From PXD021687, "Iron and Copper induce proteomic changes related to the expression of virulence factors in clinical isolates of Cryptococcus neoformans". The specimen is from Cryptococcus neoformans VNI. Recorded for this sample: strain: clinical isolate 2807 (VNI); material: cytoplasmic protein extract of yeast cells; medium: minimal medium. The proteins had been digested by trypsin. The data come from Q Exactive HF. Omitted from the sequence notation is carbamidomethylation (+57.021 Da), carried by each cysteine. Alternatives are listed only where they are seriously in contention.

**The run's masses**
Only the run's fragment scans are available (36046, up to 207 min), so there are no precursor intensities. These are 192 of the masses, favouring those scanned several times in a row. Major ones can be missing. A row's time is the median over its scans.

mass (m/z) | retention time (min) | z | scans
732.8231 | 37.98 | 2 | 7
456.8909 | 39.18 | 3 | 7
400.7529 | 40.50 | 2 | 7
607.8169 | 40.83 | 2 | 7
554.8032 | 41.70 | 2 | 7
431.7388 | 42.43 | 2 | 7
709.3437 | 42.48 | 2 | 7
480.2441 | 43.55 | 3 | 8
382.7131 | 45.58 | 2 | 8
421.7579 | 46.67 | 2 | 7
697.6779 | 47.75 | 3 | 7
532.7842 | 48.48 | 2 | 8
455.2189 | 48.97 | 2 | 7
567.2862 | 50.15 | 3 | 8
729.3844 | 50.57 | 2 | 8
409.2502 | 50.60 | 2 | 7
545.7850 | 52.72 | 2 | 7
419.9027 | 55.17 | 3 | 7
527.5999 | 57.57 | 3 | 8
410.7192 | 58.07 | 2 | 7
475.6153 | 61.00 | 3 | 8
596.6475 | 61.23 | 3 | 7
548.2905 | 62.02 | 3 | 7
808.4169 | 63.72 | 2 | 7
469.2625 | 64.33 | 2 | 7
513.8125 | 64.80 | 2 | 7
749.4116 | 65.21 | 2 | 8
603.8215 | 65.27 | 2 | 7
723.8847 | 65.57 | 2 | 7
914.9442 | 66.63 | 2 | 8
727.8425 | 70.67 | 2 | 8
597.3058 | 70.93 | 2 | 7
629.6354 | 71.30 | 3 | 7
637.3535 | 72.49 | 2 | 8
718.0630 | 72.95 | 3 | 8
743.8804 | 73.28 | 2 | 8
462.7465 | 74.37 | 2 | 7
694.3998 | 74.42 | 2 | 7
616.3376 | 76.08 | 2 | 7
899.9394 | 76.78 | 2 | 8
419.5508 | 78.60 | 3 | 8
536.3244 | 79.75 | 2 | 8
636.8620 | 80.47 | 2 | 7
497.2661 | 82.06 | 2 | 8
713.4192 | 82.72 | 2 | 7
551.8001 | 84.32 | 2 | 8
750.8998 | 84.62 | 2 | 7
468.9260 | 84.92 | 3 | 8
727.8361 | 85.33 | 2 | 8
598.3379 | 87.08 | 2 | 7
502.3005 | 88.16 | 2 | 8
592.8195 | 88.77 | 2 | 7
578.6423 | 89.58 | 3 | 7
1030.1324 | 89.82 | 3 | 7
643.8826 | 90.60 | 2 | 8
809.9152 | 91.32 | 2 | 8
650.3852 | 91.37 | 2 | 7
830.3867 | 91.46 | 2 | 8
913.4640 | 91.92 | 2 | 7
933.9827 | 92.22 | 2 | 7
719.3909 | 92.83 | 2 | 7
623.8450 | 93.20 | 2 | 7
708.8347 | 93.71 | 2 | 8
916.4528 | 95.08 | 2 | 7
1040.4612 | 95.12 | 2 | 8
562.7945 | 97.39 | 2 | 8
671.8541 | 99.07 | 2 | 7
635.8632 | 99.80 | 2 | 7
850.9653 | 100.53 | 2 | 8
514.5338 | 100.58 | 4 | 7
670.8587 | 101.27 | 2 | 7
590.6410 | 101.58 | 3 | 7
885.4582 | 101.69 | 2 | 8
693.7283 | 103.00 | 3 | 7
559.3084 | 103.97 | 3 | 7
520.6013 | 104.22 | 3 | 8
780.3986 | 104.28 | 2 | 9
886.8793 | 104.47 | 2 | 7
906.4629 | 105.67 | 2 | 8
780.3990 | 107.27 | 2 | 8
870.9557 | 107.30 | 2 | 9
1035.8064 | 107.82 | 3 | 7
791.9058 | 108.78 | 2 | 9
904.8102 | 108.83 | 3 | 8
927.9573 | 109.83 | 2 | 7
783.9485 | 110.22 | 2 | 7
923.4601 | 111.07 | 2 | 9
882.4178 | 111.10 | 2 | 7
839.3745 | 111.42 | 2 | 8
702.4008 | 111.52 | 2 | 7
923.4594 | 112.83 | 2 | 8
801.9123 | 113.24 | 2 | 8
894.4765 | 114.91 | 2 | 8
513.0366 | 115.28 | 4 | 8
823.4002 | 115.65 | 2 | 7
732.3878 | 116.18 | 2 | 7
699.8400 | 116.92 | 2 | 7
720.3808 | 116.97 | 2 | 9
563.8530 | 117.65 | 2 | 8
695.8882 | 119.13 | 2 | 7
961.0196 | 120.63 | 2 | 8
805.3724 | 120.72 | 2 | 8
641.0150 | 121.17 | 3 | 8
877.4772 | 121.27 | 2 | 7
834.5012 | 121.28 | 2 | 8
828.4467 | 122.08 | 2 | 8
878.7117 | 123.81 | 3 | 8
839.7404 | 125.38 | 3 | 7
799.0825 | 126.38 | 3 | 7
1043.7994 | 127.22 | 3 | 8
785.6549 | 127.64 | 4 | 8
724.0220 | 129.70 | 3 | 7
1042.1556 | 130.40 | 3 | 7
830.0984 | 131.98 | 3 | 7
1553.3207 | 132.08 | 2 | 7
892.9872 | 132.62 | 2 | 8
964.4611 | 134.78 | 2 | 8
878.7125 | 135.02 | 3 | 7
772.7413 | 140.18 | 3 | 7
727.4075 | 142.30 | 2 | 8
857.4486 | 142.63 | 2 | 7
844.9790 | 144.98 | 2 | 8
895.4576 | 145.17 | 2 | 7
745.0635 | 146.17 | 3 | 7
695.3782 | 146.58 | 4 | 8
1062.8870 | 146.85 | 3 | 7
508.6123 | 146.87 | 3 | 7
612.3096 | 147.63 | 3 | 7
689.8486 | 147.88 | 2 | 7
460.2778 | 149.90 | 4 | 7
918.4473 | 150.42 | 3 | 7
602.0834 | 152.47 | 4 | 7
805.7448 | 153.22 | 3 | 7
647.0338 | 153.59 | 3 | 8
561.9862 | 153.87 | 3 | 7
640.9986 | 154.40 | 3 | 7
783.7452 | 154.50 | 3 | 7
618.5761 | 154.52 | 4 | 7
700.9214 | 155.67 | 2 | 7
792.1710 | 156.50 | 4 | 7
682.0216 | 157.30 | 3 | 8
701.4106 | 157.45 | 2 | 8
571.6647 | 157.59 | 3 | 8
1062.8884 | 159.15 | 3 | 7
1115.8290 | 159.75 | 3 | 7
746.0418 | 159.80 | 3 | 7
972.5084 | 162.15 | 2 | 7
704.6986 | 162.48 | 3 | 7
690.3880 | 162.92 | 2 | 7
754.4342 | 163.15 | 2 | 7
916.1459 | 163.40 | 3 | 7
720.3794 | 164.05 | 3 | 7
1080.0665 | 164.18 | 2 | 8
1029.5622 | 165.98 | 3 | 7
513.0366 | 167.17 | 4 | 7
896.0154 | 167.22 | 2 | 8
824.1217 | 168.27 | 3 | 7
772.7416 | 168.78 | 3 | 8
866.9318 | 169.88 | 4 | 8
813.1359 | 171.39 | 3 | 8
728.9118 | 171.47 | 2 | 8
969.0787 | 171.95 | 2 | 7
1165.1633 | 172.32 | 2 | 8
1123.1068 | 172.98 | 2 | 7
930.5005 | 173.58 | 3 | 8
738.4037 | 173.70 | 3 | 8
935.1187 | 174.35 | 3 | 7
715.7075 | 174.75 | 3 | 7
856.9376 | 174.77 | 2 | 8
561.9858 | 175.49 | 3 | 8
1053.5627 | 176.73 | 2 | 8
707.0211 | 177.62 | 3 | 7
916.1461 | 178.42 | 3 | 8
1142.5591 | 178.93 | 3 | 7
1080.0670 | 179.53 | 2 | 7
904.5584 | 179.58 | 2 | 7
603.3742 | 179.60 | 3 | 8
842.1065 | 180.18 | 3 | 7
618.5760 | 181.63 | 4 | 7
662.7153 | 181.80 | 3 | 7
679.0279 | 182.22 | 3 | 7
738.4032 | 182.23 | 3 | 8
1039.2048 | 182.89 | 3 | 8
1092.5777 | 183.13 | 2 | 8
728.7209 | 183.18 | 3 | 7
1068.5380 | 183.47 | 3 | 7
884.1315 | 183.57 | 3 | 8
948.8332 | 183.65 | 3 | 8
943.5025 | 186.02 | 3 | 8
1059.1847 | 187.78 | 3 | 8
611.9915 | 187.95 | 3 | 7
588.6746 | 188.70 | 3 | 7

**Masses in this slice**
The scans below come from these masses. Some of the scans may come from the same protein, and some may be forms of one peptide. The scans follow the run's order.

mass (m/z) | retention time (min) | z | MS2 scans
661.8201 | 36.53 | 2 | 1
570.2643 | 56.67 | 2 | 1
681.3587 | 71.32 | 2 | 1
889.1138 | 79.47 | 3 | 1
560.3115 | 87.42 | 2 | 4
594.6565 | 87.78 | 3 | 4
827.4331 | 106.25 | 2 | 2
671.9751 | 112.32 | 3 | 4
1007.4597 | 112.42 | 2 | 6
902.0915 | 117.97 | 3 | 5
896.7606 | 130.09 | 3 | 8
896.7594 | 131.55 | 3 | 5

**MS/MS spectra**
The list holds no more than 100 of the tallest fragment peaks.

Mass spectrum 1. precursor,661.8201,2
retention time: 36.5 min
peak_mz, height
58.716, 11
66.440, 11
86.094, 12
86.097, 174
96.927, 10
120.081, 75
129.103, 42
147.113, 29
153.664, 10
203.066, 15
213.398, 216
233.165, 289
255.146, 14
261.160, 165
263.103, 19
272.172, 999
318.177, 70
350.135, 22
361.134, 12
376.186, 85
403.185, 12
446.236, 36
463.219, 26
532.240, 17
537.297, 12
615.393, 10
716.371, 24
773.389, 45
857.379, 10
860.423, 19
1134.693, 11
Candidates, best first:
1. LFDSSGGNVQGNK [very strong]
Source protein: Beta-flanking protein (CNAG_04566, J9VW57)
Identified fragments:
233.17: a2
86.10: L/I immonium
261.16: b2
376.19: b3
120.08: F immonium
318.18: y3
773.39: y8
129.10: y1-18
446.24: y4
147.11: y1
463.22: b4
716.37: y7
350.14: int(FDS)
860.42: y9
263.10: int(FD)
532.24: b5-18
203.07: int(DS)

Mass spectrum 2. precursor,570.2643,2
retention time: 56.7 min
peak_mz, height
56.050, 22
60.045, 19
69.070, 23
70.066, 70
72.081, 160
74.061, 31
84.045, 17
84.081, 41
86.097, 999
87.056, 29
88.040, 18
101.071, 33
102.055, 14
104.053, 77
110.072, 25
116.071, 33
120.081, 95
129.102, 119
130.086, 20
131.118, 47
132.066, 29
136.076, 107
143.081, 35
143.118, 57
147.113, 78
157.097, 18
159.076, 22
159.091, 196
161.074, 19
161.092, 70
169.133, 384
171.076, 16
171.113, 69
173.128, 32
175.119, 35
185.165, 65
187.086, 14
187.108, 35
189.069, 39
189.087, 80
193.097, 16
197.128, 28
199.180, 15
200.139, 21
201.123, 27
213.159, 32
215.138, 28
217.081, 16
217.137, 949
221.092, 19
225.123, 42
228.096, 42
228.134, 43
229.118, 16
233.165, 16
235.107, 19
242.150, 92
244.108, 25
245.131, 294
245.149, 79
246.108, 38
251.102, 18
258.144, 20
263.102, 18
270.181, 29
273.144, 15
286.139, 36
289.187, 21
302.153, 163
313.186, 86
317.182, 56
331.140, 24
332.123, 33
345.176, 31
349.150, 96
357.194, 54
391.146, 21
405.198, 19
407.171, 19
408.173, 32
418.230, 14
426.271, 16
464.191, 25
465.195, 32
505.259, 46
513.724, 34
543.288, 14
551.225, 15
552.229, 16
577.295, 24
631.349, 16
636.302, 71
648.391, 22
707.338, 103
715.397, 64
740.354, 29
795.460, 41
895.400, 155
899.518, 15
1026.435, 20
Candidates, best first:
1. IMGMAMSEAAK [very strong]
Source protein: Beta-flanking protein (CNAG_04566, J9VW57)
Identified fragments:
86.10: L/I immonium
217.14: a2
245.13: b2
302.15: b3
895.40: y9
129.10: y1-18
707.34: y7
189.09: int(SE-28)
147.11: y1
104.05: M immonium
636.30: y6
505.26: y5
84.08: K-17 immonium
189.07: int(MG)
143.08: int(AA)
513.72: y10^2
201.12: y2-17
289.19: y3
391.15: int(MGMA)
200.14: y2-18
130.09: y1-17
1026.44: y10
60.05: S immonium
161.07: int(MG-28)
84.05: E-18 immonium
217.08: int(SE)
418.23: y4
102.06: E immonium

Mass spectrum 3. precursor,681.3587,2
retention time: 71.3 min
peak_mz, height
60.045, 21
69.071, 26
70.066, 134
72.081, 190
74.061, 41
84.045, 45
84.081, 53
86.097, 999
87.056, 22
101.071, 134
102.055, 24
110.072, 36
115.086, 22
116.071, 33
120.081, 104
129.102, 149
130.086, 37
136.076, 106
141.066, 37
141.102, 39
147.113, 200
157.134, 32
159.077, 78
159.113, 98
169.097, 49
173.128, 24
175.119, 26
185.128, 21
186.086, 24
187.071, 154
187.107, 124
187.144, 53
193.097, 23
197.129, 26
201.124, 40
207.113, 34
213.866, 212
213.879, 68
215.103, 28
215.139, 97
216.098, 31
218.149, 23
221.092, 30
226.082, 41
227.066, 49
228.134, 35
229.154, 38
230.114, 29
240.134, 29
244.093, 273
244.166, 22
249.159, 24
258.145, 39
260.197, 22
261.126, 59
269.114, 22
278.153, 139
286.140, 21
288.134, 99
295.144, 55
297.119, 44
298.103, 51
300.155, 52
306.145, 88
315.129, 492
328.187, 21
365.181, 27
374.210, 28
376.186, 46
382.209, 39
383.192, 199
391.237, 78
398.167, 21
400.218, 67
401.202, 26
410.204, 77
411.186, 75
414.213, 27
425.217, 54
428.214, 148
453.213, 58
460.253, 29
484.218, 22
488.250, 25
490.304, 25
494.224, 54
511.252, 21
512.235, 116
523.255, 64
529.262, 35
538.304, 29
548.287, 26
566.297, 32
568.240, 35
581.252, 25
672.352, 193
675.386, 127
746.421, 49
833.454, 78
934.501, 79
Candidates, best first:
1. QDAITSAGQVIMK [very strong]
Source protein: Beta-flanking protein (CNAG_04566, J9VW57)
Identified fragments:
86.10: L/I immonium
315.13: b3
244.09: b2
147.11: y1
672.35: precursor-18^2
72.08: V immonium
187.07: int(DA)
129.10: y1-18
428.21: b4
278.15: y2
101.07: a1
675.39: y6
512.24: b5-17
215.14: int(IT)
934.50: y9
159.08: int(SA)
391.24: y3
833.45: y8
410.20: b4-18
411.19: b4-17
400.22: a4
261.13: y2-17
84.08: K-17 immonium
187.14: int(IT-28)
300.16: int(DAI)
298.10: b3-17
227.07: b2-17
746.42: y7
84.05: Q-17 immonium
297.12: b3-18
74.06: T immonium
226.08: b2-18
130.09: y1-17
141.07: int(SA-18)
228.13: int(QV)
529.26: b5
157.13: int(AI-28)
216.10: a2
374.21: y3-17
197.13: int(IT-18)
401.20: int(DAIT)
490.30: y4
186.09: int(GQ)
185.13: int(AI)
511.25: b5-18
60.05: S immonium

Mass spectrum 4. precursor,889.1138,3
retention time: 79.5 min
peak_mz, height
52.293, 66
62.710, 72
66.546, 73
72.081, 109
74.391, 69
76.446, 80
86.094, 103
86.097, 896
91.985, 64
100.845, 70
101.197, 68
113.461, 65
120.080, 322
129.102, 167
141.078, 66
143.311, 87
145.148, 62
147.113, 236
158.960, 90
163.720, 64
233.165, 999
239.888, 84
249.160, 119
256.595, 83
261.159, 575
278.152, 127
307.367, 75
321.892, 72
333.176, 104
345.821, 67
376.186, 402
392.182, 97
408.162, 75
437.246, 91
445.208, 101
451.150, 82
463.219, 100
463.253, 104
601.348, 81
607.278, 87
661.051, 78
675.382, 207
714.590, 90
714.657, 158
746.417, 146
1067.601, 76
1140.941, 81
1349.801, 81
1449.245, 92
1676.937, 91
Relative to scan 3, the neutral mass is about 1303.62 Da heavier. The peaks in common include scan 3's y1, y2, y6 and y7.
Candidates, best first:
1. LFDSSGGNVQGNKQDAITSAGQVIMK [strong]
Source protein: Beta-flanking protein (CNAG_04566, J9VW57)
Identified fragments:
233.17: a2
86.10: L/I immonium
261.16: b2
376.19: b3
120.08: F immonium
147.11: y1
675.38: y6
129.10: y1-18
746.42: y7
278.15: y2
72.08: V immonium
445.21: b4-18
463.22: b4
607.28: b6

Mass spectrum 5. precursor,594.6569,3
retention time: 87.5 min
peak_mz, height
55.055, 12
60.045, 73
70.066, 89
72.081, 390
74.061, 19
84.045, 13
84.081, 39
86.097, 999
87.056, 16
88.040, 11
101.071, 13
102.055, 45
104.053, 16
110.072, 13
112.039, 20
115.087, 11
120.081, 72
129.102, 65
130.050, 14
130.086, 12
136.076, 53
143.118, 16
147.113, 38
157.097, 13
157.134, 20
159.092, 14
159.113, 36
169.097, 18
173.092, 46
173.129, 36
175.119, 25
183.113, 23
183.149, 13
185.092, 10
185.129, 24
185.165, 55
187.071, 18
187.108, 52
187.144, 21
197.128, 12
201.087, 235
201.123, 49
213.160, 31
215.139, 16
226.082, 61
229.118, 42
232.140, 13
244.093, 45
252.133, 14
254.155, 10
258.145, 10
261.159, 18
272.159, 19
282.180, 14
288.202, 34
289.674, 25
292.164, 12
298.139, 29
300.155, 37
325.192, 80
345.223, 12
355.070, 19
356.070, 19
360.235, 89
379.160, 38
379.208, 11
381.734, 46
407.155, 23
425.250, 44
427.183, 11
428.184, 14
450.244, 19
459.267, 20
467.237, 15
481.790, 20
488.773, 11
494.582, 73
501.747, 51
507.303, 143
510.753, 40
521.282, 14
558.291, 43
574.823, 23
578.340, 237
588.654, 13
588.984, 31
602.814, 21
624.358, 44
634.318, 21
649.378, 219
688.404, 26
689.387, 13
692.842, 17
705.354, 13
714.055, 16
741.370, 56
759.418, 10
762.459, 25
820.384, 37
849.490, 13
Candidates, best first:
1. [Acetyl]-SNYKVADISLAAFGRK [very strong]
Source protein: Adenosylhomocysteinase (CNAG_00886, J9VRJ9)
Identified fragments:
86.10: L/I immonium
72.08: V immonium
578.34: y5
649.38: y6
507.30: y4
360.24: y3
325.19: y6^2
60.05: S immonium
120.08: F immonium
129.10: y1-18
226.08: b2-18
136.08: Y immonium
501.75: b9-18^2
201.12: int(IS)
381.73: y7^2
244.09: b2
102.06: a1
624.36: y12^2
425.25: y8^2
558.29: b10-18^2
229.12: int(DI)
510.75: b9^2
84.08: K-17 immonium
147.11: y1
379.16: a3
820.38: b7
300.16: int(ADI)
173.13: int(IS-28)
588.98: precursor-17^3
688.40: y13^2
762.46: y7
289.67: y5^2
185.13: int(LA)
407.16: b3
183.11: int(IS-18)
574.82: y11^2
634.32: b5
602.81: b11^2
481.79: y9^2
157.13: int(LA-28)
74.06: y1^2
272.16: int(SLA)
187.07: int(AD)
87.06: N immonium
467.24: b8^2
130.05: b1
849.49: y8
705.35: b6
588.65: precursor-18^3
292.16: int(YK)
130.09: y1-17
88.04: D immonium
254.16: y4^2

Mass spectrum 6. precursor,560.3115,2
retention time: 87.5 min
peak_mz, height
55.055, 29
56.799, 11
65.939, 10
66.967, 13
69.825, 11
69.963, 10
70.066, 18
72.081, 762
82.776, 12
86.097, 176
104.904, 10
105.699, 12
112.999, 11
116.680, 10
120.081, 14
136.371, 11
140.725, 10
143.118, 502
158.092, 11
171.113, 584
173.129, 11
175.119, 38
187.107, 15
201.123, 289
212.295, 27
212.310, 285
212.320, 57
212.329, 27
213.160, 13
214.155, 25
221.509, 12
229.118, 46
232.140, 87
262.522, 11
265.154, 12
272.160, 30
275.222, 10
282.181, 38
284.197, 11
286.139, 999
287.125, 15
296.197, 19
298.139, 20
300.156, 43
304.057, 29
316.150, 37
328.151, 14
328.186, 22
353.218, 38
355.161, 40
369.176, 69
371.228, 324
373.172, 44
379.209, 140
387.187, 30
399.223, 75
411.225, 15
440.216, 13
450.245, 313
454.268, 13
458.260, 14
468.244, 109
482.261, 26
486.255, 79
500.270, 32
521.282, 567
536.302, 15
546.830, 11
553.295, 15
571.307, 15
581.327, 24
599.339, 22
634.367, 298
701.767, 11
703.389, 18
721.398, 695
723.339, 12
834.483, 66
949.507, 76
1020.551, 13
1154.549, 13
Candidates, best first:
1. VADISLAAFGR [very strong]
Source protein: Adenosylhomocysteinase (CNAG_00886, J9VRJ9)
Identified fragments:
286.14: b3
72.08: V immonium
721.40: y7
171.11: b2
521.28: y5
143.12: a2
371.23: a4
450.25: y4
634.37: y6
201.12: int(IS)
86.10: L/I immonium
379.21: y3
468.24: b5-18
232.14: y2
486.26: b5
949.51: y9
399.22: b4
834.48: y8
229.12: int(DI)
300.16: int(ADI)
175.12: y1
316.15: int(DIS)
387.19: int(ADIS)
272.16: int(SLA)
581.33: b6-18
599.34: b6
298.14: int(DIS-18)
703.39: y7-18
120.08: F immonium
458.26: a5
1020.55: y10
173.13: int(IS-28)
158.09: y1-17

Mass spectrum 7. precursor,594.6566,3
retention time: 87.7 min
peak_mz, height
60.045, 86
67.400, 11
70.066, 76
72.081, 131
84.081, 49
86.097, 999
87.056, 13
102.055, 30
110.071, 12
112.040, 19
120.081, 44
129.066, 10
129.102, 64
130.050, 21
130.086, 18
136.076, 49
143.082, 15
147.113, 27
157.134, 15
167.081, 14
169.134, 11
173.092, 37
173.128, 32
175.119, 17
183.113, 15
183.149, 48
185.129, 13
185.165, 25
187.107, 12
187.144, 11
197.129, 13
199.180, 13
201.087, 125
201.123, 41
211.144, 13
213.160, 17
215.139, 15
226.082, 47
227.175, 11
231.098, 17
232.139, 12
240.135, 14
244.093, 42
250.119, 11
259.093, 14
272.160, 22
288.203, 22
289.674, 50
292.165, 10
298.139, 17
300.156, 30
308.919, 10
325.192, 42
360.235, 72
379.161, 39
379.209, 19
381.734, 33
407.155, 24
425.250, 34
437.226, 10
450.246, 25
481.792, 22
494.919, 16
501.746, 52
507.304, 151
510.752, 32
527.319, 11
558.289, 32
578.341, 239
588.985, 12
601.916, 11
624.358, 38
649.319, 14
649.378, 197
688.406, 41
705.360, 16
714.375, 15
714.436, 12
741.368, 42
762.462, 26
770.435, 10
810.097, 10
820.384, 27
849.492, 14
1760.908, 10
Same precursor as scan 5 and at about the same time. The peaks in common include scan 5's y6^2, y7, y7^2, y8, y8^2, y9^2, y12^2 and y13^2.
Candidates, best first:
1. [Acetyl]-SNYKVADISLAAFGRK [very strong]
Source protein: Adenosylhomocysteinase (CNAG_00886, J9VRJ9)
Identified fragments:
86.10: L/I immonium
578.34: y5
649.38: y6
507.30: y4
72.08: V immonium
60.05: S immonium
360.24: y3
129.10: y1-18
501.75: b9-18^2
289.67: y5^2
84.08: K-17 immonium
136.08: Y immonium
226.08: b2-18
120.08: F immonium
244.09: b2
325.19: y6^2
201.12: int(IS)
688.41: y13^2
379.16: a3
624.36: y12^2
425.25: y8^2
381.73: y7^2
510.75: b9^2
558.29: b10-18^2
173.13: int(IS-28)
300.16: int(ADI)
102.06: a1
147.11: y1
820.38: b7
762.46: y7
407.16: b3
481.79: y9^2
272.16: int(SLA)
130.05: b1
130.09: y1-17
705.36: b6
143.08: int(AA)
183.11: int(IS-18)
157.13: int(LA-28)
849.49: y8
185.13: int(LA)
87.06: N immonium
588.99: precursor-17^3
292.17: int(YK)

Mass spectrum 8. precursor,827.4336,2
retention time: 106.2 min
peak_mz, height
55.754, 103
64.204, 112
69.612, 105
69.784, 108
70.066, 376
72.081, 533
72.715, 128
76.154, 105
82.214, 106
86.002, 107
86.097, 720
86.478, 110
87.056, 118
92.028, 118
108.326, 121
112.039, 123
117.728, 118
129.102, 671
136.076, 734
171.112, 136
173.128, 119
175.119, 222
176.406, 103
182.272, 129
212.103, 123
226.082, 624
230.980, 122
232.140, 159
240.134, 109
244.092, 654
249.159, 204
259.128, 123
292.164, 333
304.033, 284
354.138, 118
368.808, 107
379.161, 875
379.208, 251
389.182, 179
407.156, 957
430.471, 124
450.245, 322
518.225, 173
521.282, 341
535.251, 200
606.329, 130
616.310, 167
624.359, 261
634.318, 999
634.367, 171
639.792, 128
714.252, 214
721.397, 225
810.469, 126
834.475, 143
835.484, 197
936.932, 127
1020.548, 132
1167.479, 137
Compared with scan 7, the neutral mass is about 128.10 Da lighter. The peaks in common include that scan's b2 and b3. Moved by the same mass: scan 7's y3 to 232.14 (y2 here), y4 to 379.21 (y3 here), y5 to 450.25 (y4 here), y6 to 521.28 (y5 here), y7 to 634.37 (y6 here).
Candidates, best first:
1. [Acetyl]-SNYKVADISLAAFGR [very strong]
Source protein: Adenosylhomocysteinase (CNAG_00886, J9VRJ9)
Identified fragments:
634.32: b5
407.16: b3
379.16: a3
136.08: Y immonium
86.10: L/I immonium
244.09: b2
226.08: b2-18
72.08: V immonium
521.28: y5
292.16: int(YK)
450.25: y4
624.36: y12^2
379.21: y3
721.40: y7
175.12: y1
535.25: b4
518.23: b4-17
634.37: y6
616.31: b5-18
232.14: y2
834.48: y8
171.11: int(VA)
1020.55: y10
87.06: N immonium

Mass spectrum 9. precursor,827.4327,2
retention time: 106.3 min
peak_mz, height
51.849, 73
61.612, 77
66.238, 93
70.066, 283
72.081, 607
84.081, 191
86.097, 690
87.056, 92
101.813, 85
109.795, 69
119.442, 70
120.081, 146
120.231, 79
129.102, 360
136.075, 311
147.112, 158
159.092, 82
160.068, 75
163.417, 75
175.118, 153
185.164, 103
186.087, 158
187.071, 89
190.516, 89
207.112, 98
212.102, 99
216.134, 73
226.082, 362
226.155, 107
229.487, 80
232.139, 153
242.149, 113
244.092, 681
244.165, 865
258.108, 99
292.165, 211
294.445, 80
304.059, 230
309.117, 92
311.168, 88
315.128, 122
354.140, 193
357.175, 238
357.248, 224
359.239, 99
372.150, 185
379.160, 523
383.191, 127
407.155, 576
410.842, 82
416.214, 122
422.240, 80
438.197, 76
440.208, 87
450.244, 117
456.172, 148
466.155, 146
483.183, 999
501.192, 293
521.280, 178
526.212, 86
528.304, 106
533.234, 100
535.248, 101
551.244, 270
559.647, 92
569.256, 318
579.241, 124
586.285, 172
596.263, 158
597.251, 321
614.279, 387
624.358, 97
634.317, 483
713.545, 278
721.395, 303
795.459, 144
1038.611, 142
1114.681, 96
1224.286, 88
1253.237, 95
The same precursor as scan 8 and at about the same time. The peaks in common include scan 8's b4, b5, y1, y2, y4, y5, y7 and y12^2.
Candidates, best first:
1. [Acetyl]-SNYKVADISLAAFGR [very strong]
Source protein: Adenosylhomocysteinase (CNAG_00886, J9VRJ9)
Identified fragments:
86.10: L/I immonium
244.09: b2
72.08: V immonium
407.16: b3
379.16: a3
634.32: b5
226.08: b2-18
136.08: Y immonium
721.40: y7
84.08: K-17 immonium
521.28: y5
175.12: y1
232.14: y2
120.08: F immonium
450.24: y4
535.25: b4
624.36: y12^2
87.06: N immonium

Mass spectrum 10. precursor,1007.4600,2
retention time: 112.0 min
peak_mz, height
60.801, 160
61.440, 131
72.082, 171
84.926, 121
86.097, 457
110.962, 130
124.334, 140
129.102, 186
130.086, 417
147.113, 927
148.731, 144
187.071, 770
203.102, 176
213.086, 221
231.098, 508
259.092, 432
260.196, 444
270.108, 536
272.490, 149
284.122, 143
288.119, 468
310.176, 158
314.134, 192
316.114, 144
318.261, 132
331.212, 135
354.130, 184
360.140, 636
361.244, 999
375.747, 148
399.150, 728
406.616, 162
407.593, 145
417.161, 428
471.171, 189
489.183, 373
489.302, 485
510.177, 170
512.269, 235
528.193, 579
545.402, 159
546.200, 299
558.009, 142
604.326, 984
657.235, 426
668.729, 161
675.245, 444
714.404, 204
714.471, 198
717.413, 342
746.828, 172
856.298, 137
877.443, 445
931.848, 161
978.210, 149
Candidates, best first:
1. GETEEEYLWCIDQTLK [very strong]
Source protein: Adenosylhomocysteinase (CNAG_00886, J9VRJ9)
Identified fragments:
361.24: y3
604.33: y5
147.11: y1
187.07: b2
399.15: b4-18
360.14: int(ETE)
528.19: b5-18
270.11: b3-18
231.10: int(ET)
489.30: y4
288.12: b3
86.10: L/I immonium
877.44: y7
260.20: y2
675.25: b6
259.09: int(EE)
417.16: b4
657.24: b6-18
130.09: y1-17
489.18: int(ETEE)
717.41: y6
546.20: b5
213.09: int(ET-18)
129.10: y1-18
203.10: int(ET-28)

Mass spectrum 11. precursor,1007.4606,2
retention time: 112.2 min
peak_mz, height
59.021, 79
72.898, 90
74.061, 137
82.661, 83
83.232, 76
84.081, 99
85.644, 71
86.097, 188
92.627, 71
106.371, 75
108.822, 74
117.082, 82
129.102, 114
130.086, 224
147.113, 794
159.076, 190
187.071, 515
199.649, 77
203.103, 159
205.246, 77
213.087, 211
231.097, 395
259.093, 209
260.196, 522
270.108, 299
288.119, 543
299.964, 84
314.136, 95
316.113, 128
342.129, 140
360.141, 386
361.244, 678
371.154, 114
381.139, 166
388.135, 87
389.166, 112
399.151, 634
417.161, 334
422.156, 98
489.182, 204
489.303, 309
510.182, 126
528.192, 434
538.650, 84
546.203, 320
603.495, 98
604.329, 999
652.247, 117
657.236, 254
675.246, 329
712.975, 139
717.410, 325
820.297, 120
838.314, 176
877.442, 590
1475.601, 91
The same precursor as scan 10 and at about the same time. Recurring here: scan 10's b6, y1, y2, y3, y4, y5, y6 and y7.
Candidates, best first:
1. GETEEEYLWCIDQTLK [very strong]
Source protein: Adenosylhomocysteinase (CNAG_00886, J9VRJ9)
Identified fragments:
604.33: y5
147.11: y1
361.24: y3
399.15: b4-18
877.44: y7
288.12: b3
260.20: y2
187.07: b2
528.19: b5-18
231.10: int(ET)
360.14: int(ETE)
417.16: b4
675.25: b6
717.41: y6
546.20: b5
489.30: y4
270.11: b3-18
657.24: b6-18
130.09: y1-17
213.09: int(ET-18)
259.09: int(EE)
489.18: int(ETEE)
159.08: a2
86.10: L/I immonium
838.31: b7
203.10: int(ET-28)
342.13: int(ETE-18)
74.06: T immonium
820.30: b7-18
129.10: y1-18
389.17: a4
84.08: K-17 immonium
422.16: int(EEY)
388.14: int(EEE)

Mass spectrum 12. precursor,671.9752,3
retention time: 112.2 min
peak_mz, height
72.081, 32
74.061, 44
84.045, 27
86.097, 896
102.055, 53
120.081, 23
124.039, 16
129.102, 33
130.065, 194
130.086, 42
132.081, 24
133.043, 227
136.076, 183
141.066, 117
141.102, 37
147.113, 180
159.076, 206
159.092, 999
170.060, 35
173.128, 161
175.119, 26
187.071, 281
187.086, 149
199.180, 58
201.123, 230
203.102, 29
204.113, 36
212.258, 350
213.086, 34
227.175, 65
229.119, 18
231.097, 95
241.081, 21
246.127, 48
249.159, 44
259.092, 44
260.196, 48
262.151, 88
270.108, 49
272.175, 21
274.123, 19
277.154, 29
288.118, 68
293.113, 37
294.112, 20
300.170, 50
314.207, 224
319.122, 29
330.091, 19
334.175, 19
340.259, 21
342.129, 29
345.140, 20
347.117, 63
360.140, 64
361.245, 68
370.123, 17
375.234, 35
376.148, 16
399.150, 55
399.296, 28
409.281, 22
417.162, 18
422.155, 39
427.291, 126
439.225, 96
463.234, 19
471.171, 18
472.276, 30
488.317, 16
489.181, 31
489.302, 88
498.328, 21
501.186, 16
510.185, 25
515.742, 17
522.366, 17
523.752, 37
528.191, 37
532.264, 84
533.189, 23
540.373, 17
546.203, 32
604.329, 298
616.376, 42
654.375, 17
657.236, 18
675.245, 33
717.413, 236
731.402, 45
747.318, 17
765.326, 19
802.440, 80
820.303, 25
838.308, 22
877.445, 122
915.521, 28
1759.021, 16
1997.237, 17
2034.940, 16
Same neutral mass as scan 10, at another charge and at about the same time. The peaks in common include that scan's b6, y1, y2, y3, y4, y5, y6 and y7.
Candidates, best first:
1. GETEEEYLWCIDQTLK [very strong]
Source protein: Adenosylhomocysteinase (CNAG_00886, J9VRJ9)
Identified fragments:
159.09: W immonium
86.10: L/I immonium
604.33: y5
187.07: b2
717.41: y6
201.12: int(ID-28)
133.04: C(cam) immonium
159.08: a2
136.08: Y immonium
147.11: y1
877.45: y7
439.23: y7^2
231.10: int(ET)
489.30: y4
532.26: y8^2
288.12: b3
361.25: y3
360.14: int(ETE)
347.12: int(WC)
399.15: b4-18
102.06: E immonium
300.17: int(LW)
270.11: b3-18
246.13: int(CI-28)
260.20: y2
249.16: int(YL-28)
259.09: int(EE)
74.06: y1^2
130.09: y1-17
422.16: int(EEY)
528.19: b5-18
293.11: int(EY)
523.75: y8-17^2
213.09: int(ET-18)
129.10: y1-18
675.25: b6
546.20: b5
489.18: int(ETEE)
472.28: y4-17
319.12: int(WC-28)
277.15: int(YL)
342.13: int(ETE-18)
203.10: int(ET-28)
84.05: E-18 immonium
820.30: b7-18
838.31: b7
272.18: int(LW-28)
241.08: int(EE-18)
345.14: int(DQT)
463.23: int(YLW)
274.12: int(CI)
657.24: b6-18
229.12: int(ID)
417.16: b4

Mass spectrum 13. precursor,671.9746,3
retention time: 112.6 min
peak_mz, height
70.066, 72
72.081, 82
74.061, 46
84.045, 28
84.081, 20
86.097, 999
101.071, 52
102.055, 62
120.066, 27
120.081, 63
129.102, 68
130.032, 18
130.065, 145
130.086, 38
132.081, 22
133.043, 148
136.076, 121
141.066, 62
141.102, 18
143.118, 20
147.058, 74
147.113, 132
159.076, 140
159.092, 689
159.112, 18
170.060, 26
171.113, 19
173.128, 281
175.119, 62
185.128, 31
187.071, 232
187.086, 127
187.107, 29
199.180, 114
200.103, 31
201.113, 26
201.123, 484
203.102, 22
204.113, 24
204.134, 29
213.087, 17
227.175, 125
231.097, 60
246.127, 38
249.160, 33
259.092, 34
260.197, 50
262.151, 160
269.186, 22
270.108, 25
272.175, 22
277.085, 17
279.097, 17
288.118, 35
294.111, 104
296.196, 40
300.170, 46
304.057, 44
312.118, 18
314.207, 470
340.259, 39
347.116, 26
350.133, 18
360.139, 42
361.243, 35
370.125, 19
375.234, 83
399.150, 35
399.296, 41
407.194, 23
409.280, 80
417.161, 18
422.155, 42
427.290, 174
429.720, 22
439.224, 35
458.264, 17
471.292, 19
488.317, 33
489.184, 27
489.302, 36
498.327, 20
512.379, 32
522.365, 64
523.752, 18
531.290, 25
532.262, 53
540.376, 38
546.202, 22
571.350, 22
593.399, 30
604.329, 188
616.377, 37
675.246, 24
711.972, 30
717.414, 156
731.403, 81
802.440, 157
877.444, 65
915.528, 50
The same precursor as scan 12 and at about the same time. Shared peaks include that scan's y2, y3, y4, y5, y6, y7, y7^2 and y8^2.
Candidates, best first:
1. GETEEEYLWCIDQTLK [very strong]
Source protein: Adenosylhomocysteinase (CNAG_00886, J9VRJ9)
Identified fragments:
86.10: L/I immonium
159.09: W immonium
187.07: b2
604.33: y5
717.41: y6
133.04: C(cam) immonium
159.08: a2
147.11: y1
136.08: Y immonium
129.10: y1-18
877.44: y7
102.06: E immonium
532.26: y8^2
101.07: Q immonium
260.20: y2
74.06: y1^2
360.14: int(ETE)
422.16: int(EEY)
130.09: y1-17
489.30: y4
288.12: b3
361.24: y3
439.22: y7^2
399.15: b4-18
84.05: E-18 immonium
489.18: int(ETEE)
270.11: b3-18
675.25: b6
546.20: b5
84.08: K-17 immonium
471.29: y4-18
417.16: b4
523.75: y8-17^2
Probable co-eluting peptide: TVLLLADQLISR (2+), giving y1 175.12, b2 201.12, y2 262.15, b3 314.21, y3 375.23, b4 427.29, y4 488.32, b5 540.38, y5 616.38, y6 731.40, y7 802.44, y8 915.53

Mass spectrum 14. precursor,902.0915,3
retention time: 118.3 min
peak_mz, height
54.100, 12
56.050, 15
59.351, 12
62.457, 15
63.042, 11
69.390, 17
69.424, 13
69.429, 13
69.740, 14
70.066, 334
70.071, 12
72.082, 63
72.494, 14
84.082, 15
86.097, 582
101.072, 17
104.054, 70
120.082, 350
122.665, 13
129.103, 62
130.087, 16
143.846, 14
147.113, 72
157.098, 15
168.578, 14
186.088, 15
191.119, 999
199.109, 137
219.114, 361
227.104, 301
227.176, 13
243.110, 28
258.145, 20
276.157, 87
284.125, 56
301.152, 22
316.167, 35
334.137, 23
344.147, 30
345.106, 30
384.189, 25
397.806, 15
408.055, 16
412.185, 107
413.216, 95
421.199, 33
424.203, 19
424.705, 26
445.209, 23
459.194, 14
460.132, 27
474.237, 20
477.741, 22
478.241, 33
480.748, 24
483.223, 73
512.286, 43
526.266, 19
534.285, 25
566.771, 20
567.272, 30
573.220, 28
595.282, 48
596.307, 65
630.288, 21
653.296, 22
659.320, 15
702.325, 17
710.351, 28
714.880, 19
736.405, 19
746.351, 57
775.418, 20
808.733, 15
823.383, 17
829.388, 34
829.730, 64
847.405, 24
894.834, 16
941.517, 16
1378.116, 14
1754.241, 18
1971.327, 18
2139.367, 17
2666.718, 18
Candidates, best first:
1. AFPEGQALNMILDDGGDLTSM[Oxidation]VHEK [very strong]
Source protein: Adenosylhomocysteinase (CNAG_00886, J9VRJ9)
Identified fragments:
191.12: a2
86.10: L/I immonium
219.11: b2
120.08: F immonium
70.07: P immonium
227.10: int(PE)
199.11: int(PE-28)
412.19: int(PEGQ)
413.22: y3
276.16: y2
483.22: int(PEGQA)
147.11: y1
104.05: M immonium
596.31: int(PEGQAL)
72.08: V immonium
129.10: y1-18
746.35: y6
284.13: int(PEG)
595.28: y11^2
512.29: y4
316.17: b3
829.39: y7-18
345.11: int(DDGG)
344.15: int(LDD)
480.75: y8^2
847.41: y7
445.21: b4
630.29: b6
566.77: y10^2
258.15: y2-18
424.20: y7^2
101.07: Q immonium
130.09: y1-17
186.09: int(GQ)
659.32: y5
84.08: K-17 immonium
227.18: int(IL)

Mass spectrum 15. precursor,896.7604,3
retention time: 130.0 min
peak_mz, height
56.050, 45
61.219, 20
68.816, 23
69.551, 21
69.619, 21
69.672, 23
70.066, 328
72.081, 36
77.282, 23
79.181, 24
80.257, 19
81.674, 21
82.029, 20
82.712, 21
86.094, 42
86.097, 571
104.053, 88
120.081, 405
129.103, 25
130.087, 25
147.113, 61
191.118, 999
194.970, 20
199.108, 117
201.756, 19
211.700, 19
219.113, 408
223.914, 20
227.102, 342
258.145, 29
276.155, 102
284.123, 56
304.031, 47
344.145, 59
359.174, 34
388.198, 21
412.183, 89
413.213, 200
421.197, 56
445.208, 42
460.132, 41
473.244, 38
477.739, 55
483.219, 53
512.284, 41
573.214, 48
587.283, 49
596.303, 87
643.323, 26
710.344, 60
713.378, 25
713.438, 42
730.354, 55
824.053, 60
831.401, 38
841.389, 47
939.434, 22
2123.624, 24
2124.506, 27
Relative to scan 14, this peptide measures about 15.99 Da lighter. The peaks in common include scan 14's b2, b4, y1, y2, y3 and y4. Moved by the same mass, divided by the ion's charge: that scan's y5 to 643.32, y6 to 730.35, y7 to 831.40, y11^2 to 587.28.
Candidates, best first:
1. AFPEGQALNMILDDGGDLTSMVHEK [strong]
Source protein: Adenosylhomocysteinase (CNAG_00886, J9VRJ9)
Identified fragments:
191.12: a2
86.10: L/I immonium
219.11: b2
120.08: F immonium
227.10: int(PE)
70.07: P immonium
413.21: y3
199.11: int(PE-28)
276.16: y2
412.18: int(PEGQ)
104.05: M immonium
596.30: int(PEGQAL)
147.11: y1
824.05: y23^3
344.15: int(LDD)
284.12: int(PEG)
730.35: y6
483.22: int(PEGQA)
587.28: y11^2
445.21: b4
512.28: y4
473.24: int(MILD)
831.40: y7
72.08: V immonium
359.17: int(LNM)
258.15: y2-18
643.32: y5
129.10: y1-18
130.09: y1-17

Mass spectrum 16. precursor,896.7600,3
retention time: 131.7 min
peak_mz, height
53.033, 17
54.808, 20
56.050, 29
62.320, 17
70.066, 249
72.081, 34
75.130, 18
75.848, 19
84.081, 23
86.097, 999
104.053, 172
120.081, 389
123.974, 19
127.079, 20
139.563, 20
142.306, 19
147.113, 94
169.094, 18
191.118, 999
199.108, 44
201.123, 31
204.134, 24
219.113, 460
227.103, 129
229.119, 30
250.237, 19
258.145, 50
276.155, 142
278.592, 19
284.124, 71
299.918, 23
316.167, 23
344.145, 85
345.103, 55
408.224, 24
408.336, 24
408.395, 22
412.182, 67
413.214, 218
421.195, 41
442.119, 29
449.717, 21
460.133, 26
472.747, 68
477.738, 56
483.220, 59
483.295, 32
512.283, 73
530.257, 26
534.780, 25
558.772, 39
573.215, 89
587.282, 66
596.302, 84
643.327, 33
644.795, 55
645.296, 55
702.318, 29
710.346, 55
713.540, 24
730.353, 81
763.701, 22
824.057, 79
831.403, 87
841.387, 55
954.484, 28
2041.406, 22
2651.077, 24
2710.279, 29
The same precursor as scan 15, but 2 min later. Recurring here: that scan's y2, y3, y4, y5, y6, y7, y11^2 and y23^3.
Candidates, best first:
1. AFPEGQALNMILDDGGDLTSMVHEK [very strong]
Source protein: Adenosylhomocysteinase (CNAG_00886, J9VRJ9)
Identified fragments:
86.10: L/I immonium
191.12: a2
219.11: b2
120.08: F immonium
70.07: P immonium
413.21: y3
104.05: M immonium
276.16: y2
227.10: int(PE)
147.11: y1
831.40: y7
344.15: int(LDD)
596.30: int(PEGQAL)
730.35: y6
824.06: y23^3
512.28: y4
284.12: int(PEG)
472.75: y8^2
412.18: int(PEGQ)
587.28: y11^2
483.22: int(PEGQA)
345.10: int(DDGG)
645.30: y12^2 M+1
644.80: y12^2
258.15: y2-18
199.11: int(PE-28)
558.77: y10^2
72.08: V immonium
643.33: y5
201.12: int(LD-28)
229.12: int(LD)
530.26: y9^2
316.17: b3
84.08: K-17 immonium

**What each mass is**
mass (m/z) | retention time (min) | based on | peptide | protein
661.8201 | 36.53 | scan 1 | LFDSSGGNVQGNK | Beta-flanking protein (J9VW57)
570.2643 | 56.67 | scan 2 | IMGMAMSEAAK | Beta-flanking protein (J9VW57)
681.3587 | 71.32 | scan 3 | QDAITSAGQVIMK | Beta-flanking protein (J9VW57)
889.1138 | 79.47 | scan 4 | LFDSSGGNVQGNKQDAITSAGQVIMK | Beta-flanking protein (J9VW57)
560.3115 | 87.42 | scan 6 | VADISLAAFGR | Adenosylhomocysteinase (J9VRJ9)
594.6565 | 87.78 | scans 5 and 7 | [Acetyl]-SNYKVADISLAAFGRK | Adenosylhomocysteinase (J9VRJ9)
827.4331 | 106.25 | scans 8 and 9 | [Acetyl]-SNYKVADISLAAFGR | Adenosylhomocysteinase (J9VRJ9)
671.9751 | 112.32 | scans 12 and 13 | GETEEEYLWCIDQTLK | Adenosylhomocysteinase (J9VRJ9)
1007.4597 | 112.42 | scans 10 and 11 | GETEEEYLWCIDQTLK | Adenosylhomocysteinase (J9VRJ9)
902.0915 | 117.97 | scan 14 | AFPEGQALNMILDDGGDLTSM[Oxidation]VHEK | Adenosylhomocysteinase (J9VRJ9)
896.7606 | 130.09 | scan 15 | AFPEGQALNMILDDGGDLTSMVHEK | Adenosylhomocysteinase (J9VRJ9)
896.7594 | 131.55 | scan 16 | AFPEGQALNMILDDGGDLTSMVHEK | Adenosylhomocysteinase (J9VRJ9)

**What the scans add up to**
- Scans 1, 2, 3 and 4: 4 peptides of Beta-flanking protein (CNAG_04566, J9VW57). These scans cover residues 217-253 of its 284 residues.
- Scans 5, 6, 7, 8, 9, 10, 11, 12, 13, 14, 15 and 16: 5 peptides of Adenosylhomocysteinase (CNAG_00886, J9VRJ9). These scans cover residues 2-17 and 101-141 of its 431 residues.